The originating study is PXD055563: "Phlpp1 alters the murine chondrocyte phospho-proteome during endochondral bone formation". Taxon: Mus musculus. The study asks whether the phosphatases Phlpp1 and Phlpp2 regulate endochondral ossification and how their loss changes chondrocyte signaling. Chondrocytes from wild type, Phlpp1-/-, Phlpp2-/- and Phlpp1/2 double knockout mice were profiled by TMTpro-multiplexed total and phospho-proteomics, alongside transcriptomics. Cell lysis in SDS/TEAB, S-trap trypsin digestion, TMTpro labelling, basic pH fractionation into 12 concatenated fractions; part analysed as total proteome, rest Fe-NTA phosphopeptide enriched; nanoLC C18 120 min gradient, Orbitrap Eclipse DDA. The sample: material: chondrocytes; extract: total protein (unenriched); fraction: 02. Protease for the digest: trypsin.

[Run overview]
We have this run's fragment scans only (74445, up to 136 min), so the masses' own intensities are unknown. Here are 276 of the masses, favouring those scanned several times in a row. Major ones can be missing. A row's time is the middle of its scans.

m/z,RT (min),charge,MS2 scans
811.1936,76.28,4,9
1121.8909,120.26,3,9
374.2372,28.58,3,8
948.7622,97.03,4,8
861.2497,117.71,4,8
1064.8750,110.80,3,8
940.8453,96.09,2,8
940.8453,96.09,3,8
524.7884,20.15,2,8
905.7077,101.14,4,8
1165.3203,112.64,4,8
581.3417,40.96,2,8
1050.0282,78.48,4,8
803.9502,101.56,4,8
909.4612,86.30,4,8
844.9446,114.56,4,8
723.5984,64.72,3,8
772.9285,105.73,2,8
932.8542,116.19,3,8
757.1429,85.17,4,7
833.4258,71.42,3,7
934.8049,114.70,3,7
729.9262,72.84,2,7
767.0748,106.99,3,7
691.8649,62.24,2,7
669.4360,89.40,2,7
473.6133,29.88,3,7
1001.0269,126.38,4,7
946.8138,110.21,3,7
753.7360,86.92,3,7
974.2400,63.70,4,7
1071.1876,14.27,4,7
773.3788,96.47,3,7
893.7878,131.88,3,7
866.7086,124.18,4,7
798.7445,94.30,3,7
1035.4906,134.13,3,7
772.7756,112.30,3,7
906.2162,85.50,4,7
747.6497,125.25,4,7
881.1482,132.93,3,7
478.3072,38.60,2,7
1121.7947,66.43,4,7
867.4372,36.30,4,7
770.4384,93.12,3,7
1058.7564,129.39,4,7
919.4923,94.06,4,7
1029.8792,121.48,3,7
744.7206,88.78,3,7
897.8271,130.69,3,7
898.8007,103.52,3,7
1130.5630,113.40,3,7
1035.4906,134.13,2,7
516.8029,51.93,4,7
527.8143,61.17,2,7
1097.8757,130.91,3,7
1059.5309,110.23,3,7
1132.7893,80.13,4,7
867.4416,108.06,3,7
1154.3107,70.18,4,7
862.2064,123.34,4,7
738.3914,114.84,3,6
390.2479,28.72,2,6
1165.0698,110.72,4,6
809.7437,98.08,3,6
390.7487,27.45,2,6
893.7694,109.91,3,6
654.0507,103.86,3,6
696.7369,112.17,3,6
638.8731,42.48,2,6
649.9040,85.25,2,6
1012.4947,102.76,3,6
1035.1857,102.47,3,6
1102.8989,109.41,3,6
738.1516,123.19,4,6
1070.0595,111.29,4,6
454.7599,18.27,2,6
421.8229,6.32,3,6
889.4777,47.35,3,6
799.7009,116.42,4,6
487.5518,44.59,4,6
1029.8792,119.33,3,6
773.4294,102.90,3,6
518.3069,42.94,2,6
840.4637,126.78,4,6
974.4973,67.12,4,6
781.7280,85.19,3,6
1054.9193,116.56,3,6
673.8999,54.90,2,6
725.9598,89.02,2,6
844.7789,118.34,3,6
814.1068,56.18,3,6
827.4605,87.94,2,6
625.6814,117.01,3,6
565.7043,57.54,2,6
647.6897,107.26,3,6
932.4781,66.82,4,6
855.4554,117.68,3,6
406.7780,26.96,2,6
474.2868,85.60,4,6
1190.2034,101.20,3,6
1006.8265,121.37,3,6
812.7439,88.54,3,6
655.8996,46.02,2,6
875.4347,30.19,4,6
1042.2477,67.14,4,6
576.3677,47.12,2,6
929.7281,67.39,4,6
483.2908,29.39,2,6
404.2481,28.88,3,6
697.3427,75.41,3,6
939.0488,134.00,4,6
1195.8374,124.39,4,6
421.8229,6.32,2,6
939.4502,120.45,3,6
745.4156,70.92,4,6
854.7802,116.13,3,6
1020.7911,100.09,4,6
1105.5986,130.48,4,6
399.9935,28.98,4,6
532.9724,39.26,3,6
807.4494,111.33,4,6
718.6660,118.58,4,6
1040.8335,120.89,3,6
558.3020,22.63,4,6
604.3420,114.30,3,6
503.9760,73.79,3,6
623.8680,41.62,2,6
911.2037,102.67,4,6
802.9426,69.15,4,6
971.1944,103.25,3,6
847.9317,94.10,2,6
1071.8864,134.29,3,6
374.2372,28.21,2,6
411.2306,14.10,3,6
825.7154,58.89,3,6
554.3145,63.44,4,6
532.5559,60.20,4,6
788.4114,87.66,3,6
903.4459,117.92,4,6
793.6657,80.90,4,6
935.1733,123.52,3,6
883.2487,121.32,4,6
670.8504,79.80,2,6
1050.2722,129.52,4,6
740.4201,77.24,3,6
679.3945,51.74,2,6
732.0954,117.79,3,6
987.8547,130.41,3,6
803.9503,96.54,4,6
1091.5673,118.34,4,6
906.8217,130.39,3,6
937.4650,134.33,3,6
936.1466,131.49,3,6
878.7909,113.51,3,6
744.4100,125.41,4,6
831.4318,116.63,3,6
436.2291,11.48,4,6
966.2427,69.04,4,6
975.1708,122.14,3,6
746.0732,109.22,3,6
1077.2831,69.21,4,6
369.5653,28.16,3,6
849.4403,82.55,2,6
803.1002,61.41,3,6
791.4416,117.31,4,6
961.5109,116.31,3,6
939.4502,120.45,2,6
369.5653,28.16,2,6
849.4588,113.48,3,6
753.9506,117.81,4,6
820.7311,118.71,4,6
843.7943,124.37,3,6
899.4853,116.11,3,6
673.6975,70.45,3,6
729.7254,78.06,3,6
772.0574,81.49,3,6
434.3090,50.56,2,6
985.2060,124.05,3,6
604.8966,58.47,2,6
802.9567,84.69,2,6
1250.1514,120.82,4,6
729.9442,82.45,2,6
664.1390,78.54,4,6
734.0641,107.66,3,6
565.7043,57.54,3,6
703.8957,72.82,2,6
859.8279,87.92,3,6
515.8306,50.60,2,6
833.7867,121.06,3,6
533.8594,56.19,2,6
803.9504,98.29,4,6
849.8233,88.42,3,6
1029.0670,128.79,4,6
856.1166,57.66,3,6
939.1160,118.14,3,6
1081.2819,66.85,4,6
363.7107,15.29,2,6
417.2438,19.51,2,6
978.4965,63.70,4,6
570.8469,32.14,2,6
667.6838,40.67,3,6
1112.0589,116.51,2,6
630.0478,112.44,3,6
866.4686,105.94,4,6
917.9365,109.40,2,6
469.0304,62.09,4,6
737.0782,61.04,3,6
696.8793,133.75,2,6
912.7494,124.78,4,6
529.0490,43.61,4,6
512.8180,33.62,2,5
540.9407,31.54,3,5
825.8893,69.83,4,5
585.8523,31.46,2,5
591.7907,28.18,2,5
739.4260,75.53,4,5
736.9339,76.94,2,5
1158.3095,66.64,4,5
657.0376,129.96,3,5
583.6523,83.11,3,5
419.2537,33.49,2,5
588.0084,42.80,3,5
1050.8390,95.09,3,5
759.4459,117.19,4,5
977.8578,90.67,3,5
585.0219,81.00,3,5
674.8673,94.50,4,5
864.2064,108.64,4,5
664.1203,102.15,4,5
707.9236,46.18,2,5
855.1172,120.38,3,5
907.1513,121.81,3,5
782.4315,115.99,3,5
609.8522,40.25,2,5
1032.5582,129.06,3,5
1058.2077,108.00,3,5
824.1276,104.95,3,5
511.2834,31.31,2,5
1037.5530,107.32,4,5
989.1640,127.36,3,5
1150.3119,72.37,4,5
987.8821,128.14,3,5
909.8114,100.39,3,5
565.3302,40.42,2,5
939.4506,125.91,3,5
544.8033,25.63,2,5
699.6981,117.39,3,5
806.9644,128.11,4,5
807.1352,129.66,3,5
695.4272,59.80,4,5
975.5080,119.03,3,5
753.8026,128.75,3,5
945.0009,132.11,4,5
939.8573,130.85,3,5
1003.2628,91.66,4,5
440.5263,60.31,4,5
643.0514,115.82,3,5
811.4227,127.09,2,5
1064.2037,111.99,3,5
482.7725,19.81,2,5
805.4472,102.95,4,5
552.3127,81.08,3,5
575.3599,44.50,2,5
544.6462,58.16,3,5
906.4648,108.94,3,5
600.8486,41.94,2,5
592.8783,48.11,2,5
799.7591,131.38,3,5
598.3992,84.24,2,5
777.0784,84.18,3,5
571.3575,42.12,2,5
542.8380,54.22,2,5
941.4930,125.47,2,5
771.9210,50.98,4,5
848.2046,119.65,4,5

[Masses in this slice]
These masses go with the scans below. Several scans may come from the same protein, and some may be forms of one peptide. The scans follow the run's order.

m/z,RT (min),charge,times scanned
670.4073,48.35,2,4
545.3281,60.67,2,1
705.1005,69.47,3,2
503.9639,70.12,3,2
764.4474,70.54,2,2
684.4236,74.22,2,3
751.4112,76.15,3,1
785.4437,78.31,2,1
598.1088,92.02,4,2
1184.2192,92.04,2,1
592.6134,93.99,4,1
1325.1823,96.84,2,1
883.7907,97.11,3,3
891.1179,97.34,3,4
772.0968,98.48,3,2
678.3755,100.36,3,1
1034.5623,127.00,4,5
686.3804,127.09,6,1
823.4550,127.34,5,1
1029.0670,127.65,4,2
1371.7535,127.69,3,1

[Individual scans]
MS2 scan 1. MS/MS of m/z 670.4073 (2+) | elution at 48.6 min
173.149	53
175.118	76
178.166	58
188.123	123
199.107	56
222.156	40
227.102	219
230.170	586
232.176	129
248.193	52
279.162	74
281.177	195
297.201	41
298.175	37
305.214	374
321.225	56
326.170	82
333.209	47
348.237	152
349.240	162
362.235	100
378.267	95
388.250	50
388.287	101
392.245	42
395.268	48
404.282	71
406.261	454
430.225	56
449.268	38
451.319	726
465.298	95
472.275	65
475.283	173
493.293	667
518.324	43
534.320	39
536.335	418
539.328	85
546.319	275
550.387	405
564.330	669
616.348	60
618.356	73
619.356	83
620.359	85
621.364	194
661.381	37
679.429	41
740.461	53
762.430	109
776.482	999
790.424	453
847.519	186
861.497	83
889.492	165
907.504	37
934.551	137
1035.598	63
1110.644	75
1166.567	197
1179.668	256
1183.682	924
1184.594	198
Assignments:
y1 +K(tmtpro)	451.319
y2 +V	550.387
y3 +E	679.429
y4 +P	776.482
y5 +A	847.519
y6 +S	934.551
b1 +(tmtpro)-T	406.261
b2 +S	493.293
b3 +A	564.330
b4 +P	661.381
b5 +E	790.424
b6 +V	889.492
b2-18	475.283
b3-18	546.319
a1	378.267
a2	465.298
a3	536.335
a5	762.430
a6	861.497
int PE-28	199.107
int PE	227.102
int PEV	326.170
cleaved tag	305.214
Top hit: (tmtpro)-TSAPEVK(tmtpro) - 99%
Source protein: AHNAK nucleoprotein (Ahnak, E9Q616)

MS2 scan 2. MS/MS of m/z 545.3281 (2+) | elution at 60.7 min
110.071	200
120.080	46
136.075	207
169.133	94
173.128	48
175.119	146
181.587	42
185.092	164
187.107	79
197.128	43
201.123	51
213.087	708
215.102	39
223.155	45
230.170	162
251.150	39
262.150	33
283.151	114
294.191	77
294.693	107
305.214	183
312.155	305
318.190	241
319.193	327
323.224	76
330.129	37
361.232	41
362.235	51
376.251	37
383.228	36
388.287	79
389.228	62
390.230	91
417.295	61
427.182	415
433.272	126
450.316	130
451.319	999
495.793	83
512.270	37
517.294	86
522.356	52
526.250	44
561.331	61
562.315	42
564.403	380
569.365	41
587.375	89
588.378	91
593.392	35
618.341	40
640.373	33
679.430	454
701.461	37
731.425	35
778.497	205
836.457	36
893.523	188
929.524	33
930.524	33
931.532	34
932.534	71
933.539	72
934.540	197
Assignments:
y1 +K(tmtpro)	451.319
y2 +I	564.403
y3 +D	679.430
y4 +V	778.497
y5 +D	893.523
y6^2+ +P	495.793
b2 +VP	197.128
b3 +D	312.155
b5 +VD	526.250
a2	169.133
int DVD	330.129
int PDVD	427.182
cleaved tag	305.214
Top hit: VPDVDIK(tmtpro) - 99%
Source protein: AHNAK nucleoprotein (Ahnak, E9Q616)

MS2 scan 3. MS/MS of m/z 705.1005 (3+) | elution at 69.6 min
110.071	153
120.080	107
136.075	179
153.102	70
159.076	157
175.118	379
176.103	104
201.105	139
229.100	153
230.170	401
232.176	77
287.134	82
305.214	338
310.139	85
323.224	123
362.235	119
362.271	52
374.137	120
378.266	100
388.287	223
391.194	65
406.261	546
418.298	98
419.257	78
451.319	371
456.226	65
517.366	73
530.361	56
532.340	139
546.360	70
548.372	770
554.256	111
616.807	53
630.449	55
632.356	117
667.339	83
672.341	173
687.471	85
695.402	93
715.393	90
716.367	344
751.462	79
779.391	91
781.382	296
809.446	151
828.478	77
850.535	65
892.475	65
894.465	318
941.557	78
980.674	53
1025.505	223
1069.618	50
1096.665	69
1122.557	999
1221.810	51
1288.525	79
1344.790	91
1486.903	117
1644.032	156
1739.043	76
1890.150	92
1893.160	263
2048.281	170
Assignments:
y1 +K(tmtpro)	451.319
y2 +P	548.372
y3 +K(tmtpro)	980.674
y5 +IQ	1221.810
b1 +(tmtpro)-T	406.261
b3 +PE	632.356
b4 +M(ox)	779.391
b5 +I	892.475
y2-18	530.361
y4-17^2+	546.360
y9-64	1644.032
b4-64	715.393
b5-64	828.478
b6-64	941.557
b7-64	1069.618
a1	378.266
int PEM(ox)	374.137
cleaved tag	305.214
Top hit: (tmtpro)-TPEM(ox)IIQK(tmtpro)PK(tmtpro) - 99%
Source protein: AHNAK nucleoprotein (Ahnak, E9Q616)

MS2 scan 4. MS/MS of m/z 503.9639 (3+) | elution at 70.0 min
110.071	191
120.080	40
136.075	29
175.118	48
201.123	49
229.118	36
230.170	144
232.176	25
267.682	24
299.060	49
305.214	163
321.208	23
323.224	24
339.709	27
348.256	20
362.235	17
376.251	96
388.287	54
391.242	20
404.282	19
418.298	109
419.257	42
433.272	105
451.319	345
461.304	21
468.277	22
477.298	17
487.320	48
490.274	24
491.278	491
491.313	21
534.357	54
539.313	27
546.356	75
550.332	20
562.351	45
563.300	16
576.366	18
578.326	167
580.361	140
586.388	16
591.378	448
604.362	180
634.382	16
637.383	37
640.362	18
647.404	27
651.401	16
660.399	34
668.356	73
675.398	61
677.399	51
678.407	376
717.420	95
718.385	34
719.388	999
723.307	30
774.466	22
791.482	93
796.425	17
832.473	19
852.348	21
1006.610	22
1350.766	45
Assignments:
y1 +K(tmtpro)	451.319
y2 +T(-h2o)	534.357
y2^2+	267.682
y3 +G	591.378
y4 +S	678.407
y4^2+	339.709
b1 +(tmtpro)-A	376.251
b2 +D	491.278
b3 +L	604.362
b4 +D	719.388
b5 +I	832.473
y4-18	660.399
y5-17	774.466
a1	348.256
a3	576.366
int IS	201.123
int DL	229.118
cleaved tag	305.214
Top hit: (tmtpro)-ADLDISGT(-h2o)K(tmtpro) - 90%
Source protein: AHNAK nucleoprotein (Ahnak, E9Q616)

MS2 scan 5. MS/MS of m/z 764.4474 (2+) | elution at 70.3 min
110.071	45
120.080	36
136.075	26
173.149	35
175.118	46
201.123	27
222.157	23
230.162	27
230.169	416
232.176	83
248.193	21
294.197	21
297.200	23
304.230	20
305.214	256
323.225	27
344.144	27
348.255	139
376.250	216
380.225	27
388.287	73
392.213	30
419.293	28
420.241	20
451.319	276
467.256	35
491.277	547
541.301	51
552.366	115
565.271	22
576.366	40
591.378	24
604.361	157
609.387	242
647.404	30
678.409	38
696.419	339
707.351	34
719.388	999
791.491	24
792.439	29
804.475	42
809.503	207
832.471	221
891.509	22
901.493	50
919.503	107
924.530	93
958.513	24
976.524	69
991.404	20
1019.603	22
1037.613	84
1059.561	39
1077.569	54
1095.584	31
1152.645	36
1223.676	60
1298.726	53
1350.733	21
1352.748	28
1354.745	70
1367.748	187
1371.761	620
Against scan 4, this peptide measures about 18.01 Da heavier. The peaks in common include that scan's b1, b2, b3, b4, b5 and y1. Moved by the same mass: scan 4's y2 to 552.366, y3 to 609.387, y4 to 696.419.
Assignments:
y1 +K(tmtpro)	451.319
y2 +T	552.366
y3 +G	609.387
y4 +S	696.419
y5 +I	809.503
y6 +D	924.530
y7 +L	1037.613
y8 +D	1152.645
b1 +(tmtpro)-A	376.250
b2 +D	491.277
b3 +L	604.361
b4 +D	719.388
b5 +I	832.471
b6 +S	919.503
b7 +G	976.524
b8 +T	1077.569
y3-18	591.378
y4-18	678.409
y5-18	791.491
y7-18	1019.603
b6-18	901.493
b7-18	958.513
b8-18	1059.561
a1	348.255
a3	576.366
a5	804.475
a6	891.509
int IS	201.123
int DLD	344.144
cleaved tag	305.214
Top hit: (tmtpro)-ADLDISGTK(tmtpro) - 99%
Source protein: AHNAK nucleoprotein (Ahnak, E9Q616)

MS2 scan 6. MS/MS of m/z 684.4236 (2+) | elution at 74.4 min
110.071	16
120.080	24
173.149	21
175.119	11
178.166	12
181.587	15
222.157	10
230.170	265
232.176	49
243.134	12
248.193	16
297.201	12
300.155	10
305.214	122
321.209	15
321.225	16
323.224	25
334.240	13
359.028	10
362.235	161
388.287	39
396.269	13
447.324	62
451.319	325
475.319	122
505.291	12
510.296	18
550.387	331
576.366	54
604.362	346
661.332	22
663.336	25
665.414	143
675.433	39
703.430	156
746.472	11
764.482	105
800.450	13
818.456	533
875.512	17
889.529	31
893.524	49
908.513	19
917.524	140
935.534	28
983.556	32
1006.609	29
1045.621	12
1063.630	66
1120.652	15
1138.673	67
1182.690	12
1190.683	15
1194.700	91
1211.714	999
Assignments:
y1 +K(tmtpro)	451.319
y2 +V	550.387
y3 +D	665.414
y4 +V	764.482
y5 +E	893.524
y6 +L	1006.609
b1 +(tmtpro)-G	362.235
b2 +L	475.319
b3 +E	604.362
b4 +V	703.430
b5 +D	818.456
b6 +V	917.524
y4-18	746.472
y5-18	875.512
b5-18	800.450
a1	334.240
a2	447.324
a3	576.366
a4	675.433
a6	889.529
int LE	243.134
cleaved tag	305.214
Top hit: (tmtpro)-GLEVDVK(tmtpro) - 99%
Source protein: AHNAK nucleoprotein (Ahnak, E9Q616)

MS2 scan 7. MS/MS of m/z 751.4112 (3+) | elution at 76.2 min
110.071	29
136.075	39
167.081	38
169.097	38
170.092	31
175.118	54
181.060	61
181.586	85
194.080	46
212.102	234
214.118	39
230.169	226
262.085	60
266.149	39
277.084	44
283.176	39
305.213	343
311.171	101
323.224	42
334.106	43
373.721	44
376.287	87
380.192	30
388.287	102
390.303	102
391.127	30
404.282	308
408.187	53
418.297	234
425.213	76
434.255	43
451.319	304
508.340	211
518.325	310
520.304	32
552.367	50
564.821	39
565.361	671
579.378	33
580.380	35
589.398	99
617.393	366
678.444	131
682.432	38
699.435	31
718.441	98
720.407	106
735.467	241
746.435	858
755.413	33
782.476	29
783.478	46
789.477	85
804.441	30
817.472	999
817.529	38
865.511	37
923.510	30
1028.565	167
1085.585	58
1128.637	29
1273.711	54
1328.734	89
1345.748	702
Assignments:
y1 +K(tmtpro)	451.319
y2 +G	508.340
y3 +G	565.361
y4 +L	678.444
y5 +G	735.467
b1 +(tmtpro)-V	404.282
b2 +N	518.325
b3 +V	617.393
b4 +E	746.435
b5 +A	817.472
b7 +PN	1028.565
y5-17	718.441
a1	376.287
a3	589.398
a5	789.477
int AP	169.097
int PN	212.102
int NV	214.118
int NM(ox)	262.085
int M(ox)E	277.084
int PNV	311.171
int M(ox)EG	334.106
int NM(ox)E	391.127
int PNVN	425.213
cleaved tag	305.213
Top hit: (tmtpro)-VNVEAPNVNM(ox)EGLGGK(tmtpro) - 99%
Source protein: AHNAK nucleoprotein (Ahnak, E9Q616)

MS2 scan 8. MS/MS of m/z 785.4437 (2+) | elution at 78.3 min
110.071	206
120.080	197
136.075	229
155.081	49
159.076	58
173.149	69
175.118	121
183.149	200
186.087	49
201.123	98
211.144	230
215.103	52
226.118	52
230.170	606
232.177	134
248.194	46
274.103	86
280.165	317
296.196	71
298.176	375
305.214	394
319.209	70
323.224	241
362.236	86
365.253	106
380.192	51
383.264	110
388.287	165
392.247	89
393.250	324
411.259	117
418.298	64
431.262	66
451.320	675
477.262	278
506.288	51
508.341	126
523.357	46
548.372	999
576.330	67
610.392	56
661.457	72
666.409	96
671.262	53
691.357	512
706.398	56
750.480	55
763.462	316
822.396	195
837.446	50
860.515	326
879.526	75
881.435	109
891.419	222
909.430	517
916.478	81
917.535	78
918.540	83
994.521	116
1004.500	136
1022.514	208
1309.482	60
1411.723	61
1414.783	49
Assignments:
y1 +K(tmtpro)	451.320
y2 +P	548.372
y3 +L	661.457
y5 +MS	879.526
b1 +(tmtpro)-G	362.236
b2 +D	477.262
b3 +V	576.330
b4 +D	691.357
b5 +M	822.396
b6 +S	909.430
b7 +L	1022.514
y5-18^2+	431.262
b6-18	891.419
b7-18	1004.500
a6	881.435
a7	994.521
int SLP-18	280.165
int SLP	298.176
cleaved tag	305.214
Top hit: (tmtpro)-GDVDMSLPK(tmtpro) - 99%
Source protein: AHNAK nucleoprotein (Ahnak, E9Q616)

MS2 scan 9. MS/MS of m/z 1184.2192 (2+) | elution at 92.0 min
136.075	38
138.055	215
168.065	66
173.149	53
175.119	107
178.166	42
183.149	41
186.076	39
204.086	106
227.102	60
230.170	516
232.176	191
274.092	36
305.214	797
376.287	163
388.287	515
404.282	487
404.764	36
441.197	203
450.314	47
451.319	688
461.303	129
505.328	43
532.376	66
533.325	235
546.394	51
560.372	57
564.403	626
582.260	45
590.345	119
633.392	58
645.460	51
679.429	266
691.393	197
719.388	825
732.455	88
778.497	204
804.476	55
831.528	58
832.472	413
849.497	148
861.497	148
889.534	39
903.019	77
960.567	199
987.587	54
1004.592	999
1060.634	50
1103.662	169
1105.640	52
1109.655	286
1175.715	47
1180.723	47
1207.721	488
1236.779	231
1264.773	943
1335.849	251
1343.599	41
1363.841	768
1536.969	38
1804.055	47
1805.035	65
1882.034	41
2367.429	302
Assignments:
y1 +K(tmtpro)	451.319
y2 +I	564.403
y3 +D	679.429
y4 +V	778.497
y6 +PE	1004.592
y7 +V	1103.662
b1 +(tmtpro)-V	404.282
b2 +E	533.325
b3 +G	590.345
b4 +E	719.388
b5 +I	832.472
b6 +K(tmtpro)	1264.773
b7 +V	1363.841
y2-18	546.394
a1	376.287
a2	505.328
a4	691.393
a5	804.476
a6	1236.779
a7	1335.849
precursor	2367.429
int PE	227.102
int PEVD	441.197
int K(tmtpro)V	532.376
int IK(tmtpro)V	645.460
int GEIK(tmtpro)	732.455
cleaved tag	305.214
Top hit: (tmtpro)-VEGEIK(tmtpro)VPEVDIK(tmtpro) - 99%
Source protein: AHNAK nucleoprotein (Ahnak, E9Q616)

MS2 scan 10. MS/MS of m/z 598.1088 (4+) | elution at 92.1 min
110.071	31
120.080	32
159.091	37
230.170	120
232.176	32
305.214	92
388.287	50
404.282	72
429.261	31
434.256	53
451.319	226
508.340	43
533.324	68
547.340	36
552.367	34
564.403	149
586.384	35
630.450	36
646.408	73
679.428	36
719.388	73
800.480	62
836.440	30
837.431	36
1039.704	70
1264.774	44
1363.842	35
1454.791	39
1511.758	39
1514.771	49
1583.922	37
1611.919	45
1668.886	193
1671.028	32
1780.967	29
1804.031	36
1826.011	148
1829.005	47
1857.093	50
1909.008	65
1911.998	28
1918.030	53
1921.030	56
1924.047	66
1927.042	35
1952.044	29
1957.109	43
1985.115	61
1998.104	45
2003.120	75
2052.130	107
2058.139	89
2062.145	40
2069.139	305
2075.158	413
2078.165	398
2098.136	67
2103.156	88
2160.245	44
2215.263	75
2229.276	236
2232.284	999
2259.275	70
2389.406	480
Against scan 9, the neutral mass is about 21.98 Da heavier. Recurring here: that scan's b1, b2, b4, b6, b7, y1, y2 and y3.
Assignments:
y1 +K(tmtpro)	451.319
y2 +I	564.403
y3 +D	679.428
y9	1671.028
y11 +GE	1857.093
b1 +(tmtpro)-V	404.282
b2 +E	533.324
b4 +GE	719.388
b6 +IK(tmtpro)	1264.774
b7 +V	1363.842
b9 +PE(na)	1611.919
b11 +VD	1826.011
a9	1583.922
precursor	2389.406
cleaved tag	305.214
Top hit: (tmtpro)-VEGEIK(tmtpro)VPEVDIK(tmtpro) with a sodium ion in place of a proton (+21.982 Da) (unlocalised) - 90%
Source protein: AHNAK nucleoprotein (Ahnak, E9Q616)

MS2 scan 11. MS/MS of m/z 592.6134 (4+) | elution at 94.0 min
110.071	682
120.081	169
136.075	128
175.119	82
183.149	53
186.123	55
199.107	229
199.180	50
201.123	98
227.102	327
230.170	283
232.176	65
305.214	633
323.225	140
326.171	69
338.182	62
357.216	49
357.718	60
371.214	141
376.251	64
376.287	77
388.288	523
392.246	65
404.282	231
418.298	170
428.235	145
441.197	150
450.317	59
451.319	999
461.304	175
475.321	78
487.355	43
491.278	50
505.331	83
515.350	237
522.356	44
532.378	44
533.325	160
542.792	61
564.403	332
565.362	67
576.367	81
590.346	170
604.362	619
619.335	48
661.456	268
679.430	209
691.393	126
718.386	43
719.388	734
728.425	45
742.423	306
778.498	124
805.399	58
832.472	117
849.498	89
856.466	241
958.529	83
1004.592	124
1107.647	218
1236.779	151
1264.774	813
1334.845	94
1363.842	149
Same neutral mass as scan 9, in a different charge state, but 2 min later. The peaks in common include that scan's b5, b6, b7, y1, y2, y3, y4 and y6.
Assignments:
y1 +K(tmtpro)	451.319
y2 +I	564.403
y3 +D	679.430
y4 +V	778.498
y6 +PE	1004.592
b1 +(tmtpro)-V	404.282
b2 +E	533.325
b3 +G	590.346
b4 +E	719.388
b5 +I	832.472
b6 +K(tmtpro)	1264.774
b7 +V	1363.842
a1	376.287
a2	505.331
a4	691.393
a6	1236.779
int VPE	326.171
int PEVD	441.197
cleaved tag	305.214
Top hit: (tmtpro)-VEGEIK(tmtpro)VPEVDIK(tmtpro) - 99%
Source protein: AHNAK nucleoprotein (Ahnak, E9Q616)

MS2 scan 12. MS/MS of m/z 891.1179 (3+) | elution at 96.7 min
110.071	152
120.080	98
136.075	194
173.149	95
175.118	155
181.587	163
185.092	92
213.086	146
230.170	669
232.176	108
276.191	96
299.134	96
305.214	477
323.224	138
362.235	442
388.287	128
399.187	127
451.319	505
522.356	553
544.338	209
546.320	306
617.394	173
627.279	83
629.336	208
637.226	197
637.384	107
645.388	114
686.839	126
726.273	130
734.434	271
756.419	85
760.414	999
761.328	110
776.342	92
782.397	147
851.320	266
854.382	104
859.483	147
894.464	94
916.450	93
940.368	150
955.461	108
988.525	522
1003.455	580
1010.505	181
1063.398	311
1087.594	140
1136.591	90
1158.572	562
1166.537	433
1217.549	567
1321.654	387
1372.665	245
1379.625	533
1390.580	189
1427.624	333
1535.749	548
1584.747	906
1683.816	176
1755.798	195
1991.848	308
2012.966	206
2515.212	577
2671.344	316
Assignments:
y1 +K(tmtpro)	451.319
y2 +A	522.356
y3 +D	637.384
y4 +P	734.434
y5 +C(cam)	894.464
y7 +LE	1136.591
y9 +VD(na)	1372.665
y9^2+	686.839
y11 +PD	1584.747
y12 +V	1683.816
b1 +(tmtpro)-G	362.235
b3 +PS	546.320
b4 +V	645.388
b5 +D	760.414
b6 +V	859.483
b7 +E	988.525
b8 +V	1087.594
b12	1535.749
a4	617.394
precursor	2671.344
int PSVD	399.187
cleaved tag	305.214
Top hit: (tmtpro)-GPSVDVEVPDVDLEC(cam)PDAK(tmtpro) with a sodium ion in place of a proton (+21.982 Da); the site is not settled - 90%
Source protein: AHNAK nucleoprotein (Ahnak, E9Q616)

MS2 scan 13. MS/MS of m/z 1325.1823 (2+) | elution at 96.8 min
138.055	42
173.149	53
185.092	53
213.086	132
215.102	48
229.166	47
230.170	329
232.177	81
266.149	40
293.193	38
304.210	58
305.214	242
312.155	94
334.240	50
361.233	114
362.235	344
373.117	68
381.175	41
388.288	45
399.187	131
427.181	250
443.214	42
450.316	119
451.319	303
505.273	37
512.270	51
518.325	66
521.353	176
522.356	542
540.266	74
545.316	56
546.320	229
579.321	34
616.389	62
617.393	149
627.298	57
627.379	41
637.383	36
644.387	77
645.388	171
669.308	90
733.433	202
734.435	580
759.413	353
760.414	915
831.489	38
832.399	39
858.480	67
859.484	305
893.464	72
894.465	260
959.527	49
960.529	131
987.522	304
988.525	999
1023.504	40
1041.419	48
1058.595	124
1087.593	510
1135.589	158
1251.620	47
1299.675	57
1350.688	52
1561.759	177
Compared with scan 12, this peptide measures about 21.98 Da lighter. Recurring here: that scan's b6, b7, b8, y1, y2, y3, y4 and y5. Shifted by that mass: that scan's y9 to 1350.688.
Assignments:
y1 +K(tmtpro)	451.319
y2 +A	522.356
y3 +D	637.383
y4 +P	734.435
y5 +C(cam)	894.465
y6 +E	1023.504
y8 +DL	1251.620
y9 +V	1350.688
b1 +(tmtpro)-G	362.235
b3 +PS	546.320
b4 +V	645.388
b5 +D	760.414
b6 +V	859.484
b7 +E	988.525
b8 +V	1087.593
b10 +PD	1299.675
b4-18	627.379
a1	334.240
a3	518.325
a4	617.393
a6	831.489
a7	960.529
int PS	185.092
int PD	213.086
int VD	215.102
int VPD	312.155
int C(cam)PD	373.117
int PSVD	399.187
int PDVD	427.181
int VDVE	443.214
int PDVDL	540.266
int PSVDVE	627.298
int PDVDLE	669.308
cleaved tag	305.214
Top hit: (tmtpro)-GPSVDVEVPDVDLEC(cam)PDAK(tmtpro) - 99%
Source protein: AHNAK nucleoprotein (Ahnak, E9Q616)

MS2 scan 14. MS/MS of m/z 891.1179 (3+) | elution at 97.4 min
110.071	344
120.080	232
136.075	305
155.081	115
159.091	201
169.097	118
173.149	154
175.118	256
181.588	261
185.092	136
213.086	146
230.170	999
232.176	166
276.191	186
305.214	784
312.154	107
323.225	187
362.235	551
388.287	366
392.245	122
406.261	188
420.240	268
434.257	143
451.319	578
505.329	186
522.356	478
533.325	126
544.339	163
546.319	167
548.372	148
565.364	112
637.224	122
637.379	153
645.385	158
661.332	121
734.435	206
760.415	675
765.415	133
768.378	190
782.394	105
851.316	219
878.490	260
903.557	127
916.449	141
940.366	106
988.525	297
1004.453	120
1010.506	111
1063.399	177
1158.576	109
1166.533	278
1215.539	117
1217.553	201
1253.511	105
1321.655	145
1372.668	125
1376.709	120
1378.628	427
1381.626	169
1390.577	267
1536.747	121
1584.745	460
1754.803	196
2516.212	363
Same precursor as scan 12. A modification may sit on another residue here, which would move the fragments between the two sites. Shared peaks include that scan's b5, b7, y1, y2, y3, y4, y9 and y11.
Assignments:
y1 +K(tmtpro)	451.319
y2 +A	522.356
y3 +D	637.379
y4 +P	734.435
y7 +LE(na)C(cam)	1158.576
y9 +VD	1372.668
y11 +PD	1584.745
b1 +(tmtpro)-G	362.235
b3 +PS	546.319
b4 +V	645.385
b5 +D	760.415
b7 +VE	988.525
y2-17	505.329
int VPD	312.154
cleaved tag	305.214
Top hit: (tmtpro)-GPSVDVEVPDVDLEC(cam)PDAK(tmtpro) with a sodium ion in place of a proton (+21.982 Da); the site is not settled - 90%
Source protein: AHNAK nucleoprotein (Ahnak, E9Q616)

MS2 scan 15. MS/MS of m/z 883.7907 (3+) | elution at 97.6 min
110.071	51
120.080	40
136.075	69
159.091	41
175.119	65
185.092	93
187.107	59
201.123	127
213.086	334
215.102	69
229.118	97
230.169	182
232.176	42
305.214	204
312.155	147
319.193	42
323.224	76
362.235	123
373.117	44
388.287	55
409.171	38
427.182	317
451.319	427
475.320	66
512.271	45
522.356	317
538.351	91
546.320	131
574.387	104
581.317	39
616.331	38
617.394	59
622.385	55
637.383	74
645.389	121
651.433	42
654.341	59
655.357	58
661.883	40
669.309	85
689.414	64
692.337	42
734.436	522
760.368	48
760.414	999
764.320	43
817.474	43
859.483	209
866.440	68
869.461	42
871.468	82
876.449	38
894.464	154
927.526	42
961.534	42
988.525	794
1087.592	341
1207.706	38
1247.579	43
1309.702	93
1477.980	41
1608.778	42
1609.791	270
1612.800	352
The same neutral mass as scan 13, at another charge. The peaks in common include that scan's b6, b7, b8, y1, y2, y3, y4 and y5.
Assignments:
y1 +K(tmtpro)	451.319
y2 +A	522.356
y3 +D	637.383
y3^2+	319.193
y4 +P	734.436
y5 +C(cam)	894.464
b1 +(tmtpro)-G	362.235
b3 +PS	546.320
b4 +V	645.389
b5 +D	760.414
b6 +V	859.483
b7 +E	988.525
b8 +V	1087.592
y5-18	876.449
a4	617.394
int PS	185.092
int SV	187.107
int VE-28	201.123
int PD	213.086
int VD	215.102
int VE	229.118
int VPD	312.155
int C(cam)PD	373.117
int PDVD	427.182
int PDVDLE	669.309
cleaved tag	305.214
Top hit: (tmtpro)-GPSVDVEVPDVDLEC(cam)PDAK(tmtpro) - 99%
Source protein: AHNAK nucleoprotein (Ahnak, E9Q616)

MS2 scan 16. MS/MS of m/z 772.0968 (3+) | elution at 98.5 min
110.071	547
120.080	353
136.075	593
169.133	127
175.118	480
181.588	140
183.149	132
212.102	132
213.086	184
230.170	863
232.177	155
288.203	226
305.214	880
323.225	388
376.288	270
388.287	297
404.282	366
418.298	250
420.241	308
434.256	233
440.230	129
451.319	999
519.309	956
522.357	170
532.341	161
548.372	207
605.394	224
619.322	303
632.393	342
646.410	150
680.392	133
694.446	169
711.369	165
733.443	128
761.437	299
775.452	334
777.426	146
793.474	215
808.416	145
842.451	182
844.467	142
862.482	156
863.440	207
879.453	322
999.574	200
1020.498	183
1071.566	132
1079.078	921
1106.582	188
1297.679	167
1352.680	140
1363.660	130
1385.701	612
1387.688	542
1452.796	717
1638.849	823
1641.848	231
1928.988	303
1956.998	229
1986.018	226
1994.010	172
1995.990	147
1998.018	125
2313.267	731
Assignments:
y1 +K(tmtpro)	451.319
y2 +P	548.372
y3 +G	605.394
y11	1452.796
y12^2+ +T	777.426
b1 +(tmtpro)-V	404.282
b2 +D	519.309
b3 +I	632.393
b4 +E	761.437
b5 +T	862.482
b5-18	844.467
a1	376.288
a4	733.443
cleaved tag	305.214
Top hit: (tmtpro)-VDIETPNLEGTLTGPK(tmtpro) with a sodium ion in place of a proton (+21.982 Da) (unlocalised) - 90%
Source protein: AHNAK nucleoprotein (Ahnak, E9Q616)

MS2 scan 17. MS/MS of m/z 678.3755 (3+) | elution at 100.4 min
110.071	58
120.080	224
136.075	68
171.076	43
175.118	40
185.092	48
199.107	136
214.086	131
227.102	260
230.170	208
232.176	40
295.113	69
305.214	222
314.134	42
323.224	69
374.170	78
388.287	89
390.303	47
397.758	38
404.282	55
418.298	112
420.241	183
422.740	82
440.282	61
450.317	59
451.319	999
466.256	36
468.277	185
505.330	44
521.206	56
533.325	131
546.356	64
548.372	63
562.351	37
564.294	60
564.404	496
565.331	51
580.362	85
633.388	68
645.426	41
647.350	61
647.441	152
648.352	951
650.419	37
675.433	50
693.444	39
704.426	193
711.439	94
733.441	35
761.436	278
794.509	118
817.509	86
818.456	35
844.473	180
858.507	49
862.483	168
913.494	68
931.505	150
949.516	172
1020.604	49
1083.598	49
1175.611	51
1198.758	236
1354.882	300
Assignments:
y1 +K(tmtpro)	451.319
y2 +I	564.404
y3 +M(ox)	711.439
y4 +F	858.507
b1 +(tmtpro)-D	420.241
b2 +I	533.325
b3 +D	648.352
b4 +I	761.436
b5 +T	862.483
b6 +S	949.516
b8 +PE	1175.611
y3-64	647.441
y4-64	794.509
y6-64	1020.604
b5-18	844.473
b6-18	931.505
a2	505.330
a4	733.441
int SP	185.092
int PE-28	199.107
int PE	227.102
int FM(ox)	295.113
int SPE	314.134
int PEF	374.170
int PEFM(ox)	521.206
Imm-F	120.080
cleaved tag	305.214
Top hit: (tmtpro)-DIDITSPEFM(ox)IK(tmtpro) - 99%
Source protein: AHNAK nucleoprotein (Ahnak, E9Q616)

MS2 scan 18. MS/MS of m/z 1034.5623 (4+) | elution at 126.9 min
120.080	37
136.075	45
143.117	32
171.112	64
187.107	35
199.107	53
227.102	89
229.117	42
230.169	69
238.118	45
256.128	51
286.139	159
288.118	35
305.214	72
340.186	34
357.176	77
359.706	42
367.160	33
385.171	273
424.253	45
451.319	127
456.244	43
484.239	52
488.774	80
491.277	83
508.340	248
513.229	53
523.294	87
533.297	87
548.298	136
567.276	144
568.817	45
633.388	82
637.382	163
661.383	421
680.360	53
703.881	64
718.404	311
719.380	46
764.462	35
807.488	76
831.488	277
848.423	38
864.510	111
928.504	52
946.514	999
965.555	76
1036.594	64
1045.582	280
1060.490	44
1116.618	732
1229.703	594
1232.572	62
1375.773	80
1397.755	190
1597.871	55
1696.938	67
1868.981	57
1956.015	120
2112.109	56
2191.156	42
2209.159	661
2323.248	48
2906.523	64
Assignments:
y1 +K(tmtpro)	451.319
y2 +G	508.340
y3 +E	637.382
y5 +GL	807.488
y6 +G	864.510
y7 +T	965.555
y8 +A	1036.594
y11 +PE(na)I	1397.755
y13 +SL	1597.871
y14 +V	1696.938
y16 +GD	1868.981
y17 +S	1956.015
y19 +GV	2112.109
y20 +P	2209.159
y27	2906.523
b2 +(tmtpro)-GE	491.277
b3 +G	548.298
b4 +I	661.383
b5 +G	718.404
b6 +L	831.488
b7 +D	946.514
b8 +V	1045.582
b9 +A	1116.618
b10 +L	1229.703
y20-18	2191.156
b7-18	928.504
a4	633.388
int GI-28	143.117
int GI	171.112
int VS	187.107
int PT	199.107
int LD	229.117
int PTG-18	238.118
int PTG	256.128
int GLD	286.139
int TGE	288.118
int EGIG	357.176
int PTGE	385.171
int PTGEV	484.239
int PGVSGD	513.229
cleaved tag	305.214
Top hit: (tmtpro)-GEGIGLDVALPTGEVTLPGVSGDVSLPEIATGGLEGK(tmtpro) with a sodium ion in place of a proton (+21.982 Da) (unlocalised) - 90%
Source protein: AHNAK nucleoprotein (Ahnak, E9Q616)

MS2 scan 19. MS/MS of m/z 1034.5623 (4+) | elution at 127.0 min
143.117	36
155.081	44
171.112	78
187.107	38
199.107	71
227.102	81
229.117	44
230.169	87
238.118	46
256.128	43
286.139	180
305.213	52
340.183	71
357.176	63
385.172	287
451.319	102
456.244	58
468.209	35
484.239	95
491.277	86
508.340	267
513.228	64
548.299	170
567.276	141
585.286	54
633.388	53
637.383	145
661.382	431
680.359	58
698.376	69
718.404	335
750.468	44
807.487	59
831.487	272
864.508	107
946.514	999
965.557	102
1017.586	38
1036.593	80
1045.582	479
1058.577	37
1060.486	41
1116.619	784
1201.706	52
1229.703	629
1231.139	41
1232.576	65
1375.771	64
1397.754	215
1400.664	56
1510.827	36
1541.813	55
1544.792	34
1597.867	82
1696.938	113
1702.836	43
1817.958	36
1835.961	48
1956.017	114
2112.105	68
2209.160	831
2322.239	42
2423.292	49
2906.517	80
The same precursor as scan 18 and at about the same time. Recurring here: that scan's y8, y11, y13, y14, y17, y19, y20 and y27.
Assignments:
y1 +K(tmtpro)	451.319
y2 +G	508.340
y3 +E	637.383
y4 +L	750.468
y5 +G	807.487
y6 +G	864.508
y7 +T	965.557
y8 +A	1036.593
y11 +PE(na)I	1397.754
y12 +L	1510.827
y13 +S	1597.867
y14 +V	1696.938
y17 +SGD	1956.017
y19 +GV	2112.105
y20 +P	2209.160
y21 +L	2322.239
y22 +T	2423.292
y27	2906.517
b2 +(tmtpro)-GE	491.277
b3 +G	548.299
b4 +I	661.382
b5 +G	718.404
b6 +L	831.487
b7 +D	946.514
b8 +V	1045.582
b9 +A	1116.619
b10 +L	1229.703
a4	633.388
a8	1017.586
a10	1201.706
int GI-28	143.117
int PG	155.081
int GI	171.112
int VS	187.107
int PT	199.107
int LD	229.117
int PTG-18	238.118
int PTG	256.128
int GLD	286.139
int EGIG	357.176
int PTGE	385.172
int PTGEV	484.239
int PGVSGD	513.228
int PTGEVT	585.286
cleaved tag	305.213
Top hit: (tmtpro)-GEGIGLDVALPTGEVTLPGVSGDVSLPEIATGGLEGK(tmtpro) + a sodium ion in place of a proton (+21.982 Da) (site open) - 90%
Source protein: AHNAK nucleoprotein (Ahnak, E9Q616)

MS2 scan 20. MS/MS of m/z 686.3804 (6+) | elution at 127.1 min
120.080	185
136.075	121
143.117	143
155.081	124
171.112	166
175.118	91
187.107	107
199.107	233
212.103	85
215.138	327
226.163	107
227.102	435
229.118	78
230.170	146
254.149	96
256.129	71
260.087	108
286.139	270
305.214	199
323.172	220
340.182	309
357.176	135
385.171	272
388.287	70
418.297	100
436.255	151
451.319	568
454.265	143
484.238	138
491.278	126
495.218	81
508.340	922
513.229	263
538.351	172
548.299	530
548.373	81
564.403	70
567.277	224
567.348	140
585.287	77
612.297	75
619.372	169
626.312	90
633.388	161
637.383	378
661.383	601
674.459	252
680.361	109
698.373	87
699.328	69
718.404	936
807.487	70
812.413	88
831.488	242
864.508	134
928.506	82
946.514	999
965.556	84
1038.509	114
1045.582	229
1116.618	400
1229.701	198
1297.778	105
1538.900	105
Relative to scan 18, this peptide measures about 21.98 Da lighter. Shared peaks include scan 18's b9, b10, y1, y2, y3, y5, y6 and y7.
Assignments:
y1 +K(tmtpro)	451.319
y1^2+	226.163
y2 +G	508.340
y3 +E	637.383
y5 +GL	807.487
y6 +G	864.508
y7 +T	965.556
b2 +(tmtpro)-GE	491.278
b3 +G	548.299
b4 +I	661.383
b5 +G	718.404
b6 +L	831.488
b7 +D	946.514
b8 +V	1045.582
b9 +A	1116.618
b10 +L	1229.701
y3-18	619.372
b7-18	928.506
a4	633.388
int GI-28	143.117
int PG	155.081
int GI	171.112
int VS	187.107
int PT	199.107
int TL	215.138
int PE	227.102
int LD	229.118
int PGV	254.149
int PTG	256.129
int SGD	260.087
int GLD	286.139
int EGIG	357.176
int PTGE	385.171
int PTGEV	484.238
int PGVSGD	513.229
int PTGEVT	585.287
cleaved tag	305.214
Top hit: (tmtpro)-GEGIGLDVALPTGEVTLPGVSGDVSLPEIATGGLEGK(tmtpro) - 90%
Source protein: AHNAK nucleoprotein (Ahnak, E9Q616)

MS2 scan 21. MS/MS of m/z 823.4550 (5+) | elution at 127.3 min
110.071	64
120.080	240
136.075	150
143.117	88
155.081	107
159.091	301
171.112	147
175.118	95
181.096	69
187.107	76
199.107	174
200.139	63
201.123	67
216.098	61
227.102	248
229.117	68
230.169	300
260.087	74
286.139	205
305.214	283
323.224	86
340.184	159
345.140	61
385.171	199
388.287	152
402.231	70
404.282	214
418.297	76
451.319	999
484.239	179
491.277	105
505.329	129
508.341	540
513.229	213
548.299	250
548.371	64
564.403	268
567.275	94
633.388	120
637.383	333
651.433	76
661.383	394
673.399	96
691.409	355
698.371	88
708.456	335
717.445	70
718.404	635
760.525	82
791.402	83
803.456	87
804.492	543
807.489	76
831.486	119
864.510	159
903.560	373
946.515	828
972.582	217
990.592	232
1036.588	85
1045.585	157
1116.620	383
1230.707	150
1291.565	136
Same neutral mass as scan 20, at another charge and at about the same time. Recurring here: scan 20's b7, b8, b9, y1, y2, y3, y5 and y6.
Assignments:
y1 +K(tmtpro)	451.319
y2 +G	508.341
y3 +E	637.383
y5 +GL	807.489
y6 +G	864.510
y8 +AT	1036.588
b2 +(tmtpro)-GE	491.277
b3 +G	548.299
b4 +I	661.383
b5 +G	718.404
b6 +L	831.486
b7 +D	946.515
b8 +V	1045.585
b9 +A	1116.620
a4	633.388
int TGG	216.098
int SGD	260.087
int GLD	286.139
int LPE	340.184
int PTGE	385.171
int PTGEV	484.239
int PGVSGD	513.229
cleaved tag	305.214
Top hit: (tmtpro)-GEGIGLDVALPTGEVTLPGVSGDVSLPEIATGGLEGK(tmtpro) - 90%
Source protein: AHNAK nucleoprotein (Ahnak, E9Q616)

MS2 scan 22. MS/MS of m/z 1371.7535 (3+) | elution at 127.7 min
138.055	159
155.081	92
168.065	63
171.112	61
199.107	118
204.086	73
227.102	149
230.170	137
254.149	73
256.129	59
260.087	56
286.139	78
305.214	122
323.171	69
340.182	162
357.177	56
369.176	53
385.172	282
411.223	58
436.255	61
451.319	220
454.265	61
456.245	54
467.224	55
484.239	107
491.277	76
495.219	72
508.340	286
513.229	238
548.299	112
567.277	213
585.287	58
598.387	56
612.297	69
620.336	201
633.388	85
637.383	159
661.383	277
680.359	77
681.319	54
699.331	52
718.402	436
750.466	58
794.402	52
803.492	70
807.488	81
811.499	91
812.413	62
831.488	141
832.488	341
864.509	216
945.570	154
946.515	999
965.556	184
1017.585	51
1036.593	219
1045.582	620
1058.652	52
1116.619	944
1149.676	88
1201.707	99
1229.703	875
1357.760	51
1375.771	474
Same neutral mass as scan 21, in a different charge state and at about the same time. The peaks in common include scan 21's b8, b9, y1, y2, y3, y5, y6 and y8.
Assignments:
y1 +K(tmtpro)	451.319
y2 +G	508.340
y3 +E	637.383
y4 +L	750.466
y5 +G	807.488
y6 +G	864.509
y7 +T	965.556
y8 +A	1036.593
y9 +I	1149.676
y11 +PE	1375.771
b2 +(tmtpro)-GE	491.277
b3 +G	548.299
b4 +I	661.383
b5 +G	718.402
b6 +L	831.488
b7 +D	946.515
b8 +V	1045.582
b9 +A	1116.619
b10 +L	1229.703
y11-18	1357.760
a4	633.388
a6	803.492
a8	1017.585
a10	1201.707
int PG	155.081
int GI	171.112
int PT	199.107
int PE	227.102
int PGV	254.149
int PTG	256.129
int SGD	260.087
int GLD	286.139
int EGIG	357.177
int PTGE	385.172
int PEIA	411.223
int PTGEV	484.239
int PGVSGD	513.229
int PTGEVT	585.287
cleaved tag	305.214
Top hit: (tmtpro)-GEGIGLDVALPTGEVTLPGVSGDVSLPEIATGGLEGK(tmtpro) - 99%
Source protein: AHNAK nucleoprotein (Ahnak, E9Q616)

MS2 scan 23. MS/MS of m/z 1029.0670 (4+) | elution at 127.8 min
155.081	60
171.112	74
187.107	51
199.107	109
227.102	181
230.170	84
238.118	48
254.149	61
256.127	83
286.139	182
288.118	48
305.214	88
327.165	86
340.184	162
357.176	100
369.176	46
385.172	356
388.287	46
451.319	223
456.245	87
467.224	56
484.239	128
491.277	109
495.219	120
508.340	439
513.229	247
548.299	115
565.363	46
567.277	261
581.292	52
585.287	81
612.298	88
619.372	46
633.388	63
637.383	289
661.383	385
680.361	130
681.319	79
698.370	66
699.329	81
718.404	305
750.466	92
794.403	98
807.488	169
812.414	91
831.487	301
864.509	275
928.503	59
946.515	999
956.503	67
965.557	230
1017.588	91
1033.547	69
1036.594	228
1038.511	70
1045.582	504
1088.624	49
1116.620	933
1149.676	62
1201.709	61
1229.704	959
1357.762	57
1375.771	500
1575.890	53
The same neutral mass as scan 20, at another charge. Recurring here: that scan's b9, b10, y1, y2, y3, y5, y6 and y7.
Assignments:
y1 +K(tmtpro)	451.319
y2 +G	508.340
y3 +E	637.383
y4 +L	750.466
y5 +G	807.488
y6 +G	864.509
y7 +T	965.557
y8 +A	1036.594
y9 +I	1149.676
y11 +PE	1375.771
y13 +SL	1575.890
b2 +(tmtpro)-GE	491.277
b3 +G	548.299
b4 +I	661.383
b5 +G	718.404
b6 +L	831.487
b7 +D	946.515
b8 +V	1045.582
b9 +A	1116.620
b10 +L	1229.704
y3-18	619.372
y11-18	1357.762
b7-18	928.503
a4	633.388
a8	1017.588
a9	1088.624
a10	1201.709
int PG	155.081
int GI	171.112
int VS	187.107
int PT	199.107
int PE	227.102
int PTG-18	238.118
int PGV	254.149
int PTG	256.127
int GLD	286.139
int TGE	288.118
int LPE	340.184
int EGIG	357.176
int PTGE	385.172
int PTGEV	484.239
int PGVSGD	513.229
int PTGEVT	585.287
cleaved tag	305.214
Top hit: (tmtpro)-GEGIGLDVALPTGEVTLPGVSGDVSLPEIATGGLEGK(tmtpro) - 99%
Source protein: AHNAK nucleoprotein (Ahnak, E9Q616)

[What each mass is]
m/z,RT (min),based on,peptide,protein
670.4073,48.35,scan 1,(tmtpro)-TSAPEVK(tmtpro),Ahnak
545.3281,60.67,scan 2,VPDVDIK(tmtpro),Ahnak
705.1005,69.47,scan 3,(tmtpro)-TPEM(ox)IIQK(tmtpro)PK(tmtpro),Ahnak
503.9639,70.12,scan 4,(tmtpro)-ADLDISGT(-h2o)K(tmtpro),Ahnak
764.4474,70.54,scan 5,(tmtpro)-ADLDISGTK(tmtpro),Ahnak
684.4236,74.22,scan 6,(tmtpro)-GLEVDVK(tmtpro),Ahnak
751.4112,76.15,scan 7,(tmtpro)-VNVEAPNVNM(ox)EGLGGK(tmtpro),Ahnak
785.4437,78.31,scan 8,(tmtpro)-GDVDMSLPK(tmtpro),Ahnak
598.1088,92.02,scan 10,(tmtpro)-VEGEIK(tmtpro)VPEVDIK(tmtpro) with a sodium ion in place of a proton (+21.982 Da); the site is not settled,Ahnak
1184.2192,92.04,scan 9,(tmtpro)-VEGEIK(tmtpro)VPEVDIK(tmtpro),Ahnak
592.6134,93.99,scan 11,(tmtpro)-VEGEIK(tmtpro)VPEVDIK(tmtpro),Ahnak
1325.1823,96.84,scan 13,(tmtpro)-GPSVDVEVPDVDLEC(cam)PDAK(tmtpro),Ahnak
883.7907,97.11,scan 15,(tmtpro)-GPSVDVEVPDVDLEC(cam)PDAK(tmtpro),Ahnak
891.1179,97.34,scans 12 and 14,(tmtpro)-GPSVDVEVPDVDLEC(cam)PDAK(tmtpro) with a sodium ion in place of a proton (+21.982 Da); the site is not settled,Ahnak
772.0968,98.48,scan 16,"(tmtpro)-VDIETPNLEGTLTGPK(tmtpro) and a sodium ion in place of a proton (+21.982 Da), position not fixed by the fragments",Ahnak
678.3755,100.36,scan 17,(tmtpro)-DIDITSPEFM(ox)IK(tmtpro),Ahnak
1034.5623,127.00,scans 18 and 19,"(tmtpro)-GEGIGLDVALPTGEVTLPGVSGDVSLPEIATGGLEGK(tmtpro) plus a sodium ion in place of a proton (+21.982 Da), site not determined",Ahnak
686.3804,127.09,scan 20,(tmtpro)-GEGIGLDVALPTGEVTLPGVSGDVSLPEIATGGLEGK(tmtpro),Ahnak
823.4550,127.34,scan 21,(tmtpro)-GEGIGLDVALPTGEVTLPGVSGDVSLPEIATGGLEGK(tmtpro),Ahnak
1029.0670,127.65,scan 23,(tmtpro)-GEGIGLDVALPTGEVTLPGVSGDVSLPEIATGGLEGK(tmtpro),Ahnak
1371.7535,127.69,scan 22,(tmtpro)-GEGIGLDVALPTGEVTLPGVSGDVSLPEIATGGLEGK(tmtpro),Ahnak

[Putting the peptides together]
- Scans 1, 2, 3, 4, 5, 6, 7, 8, 9, 10, 11, 12, 13, 14, 15, 16, 17, 18, 19, 20, 21, 22 and 23: 12 peptides of AHNAK nucleoprotein (Ahnak, E9Q616). These scans cover residues 173-184, 452-488, 496-505, 526-532, 547-562, 606-612, 665-680, 775-783, 1225-1231, 1998-2016, 2590-2602 and 2835-2843 of its 5656 residues.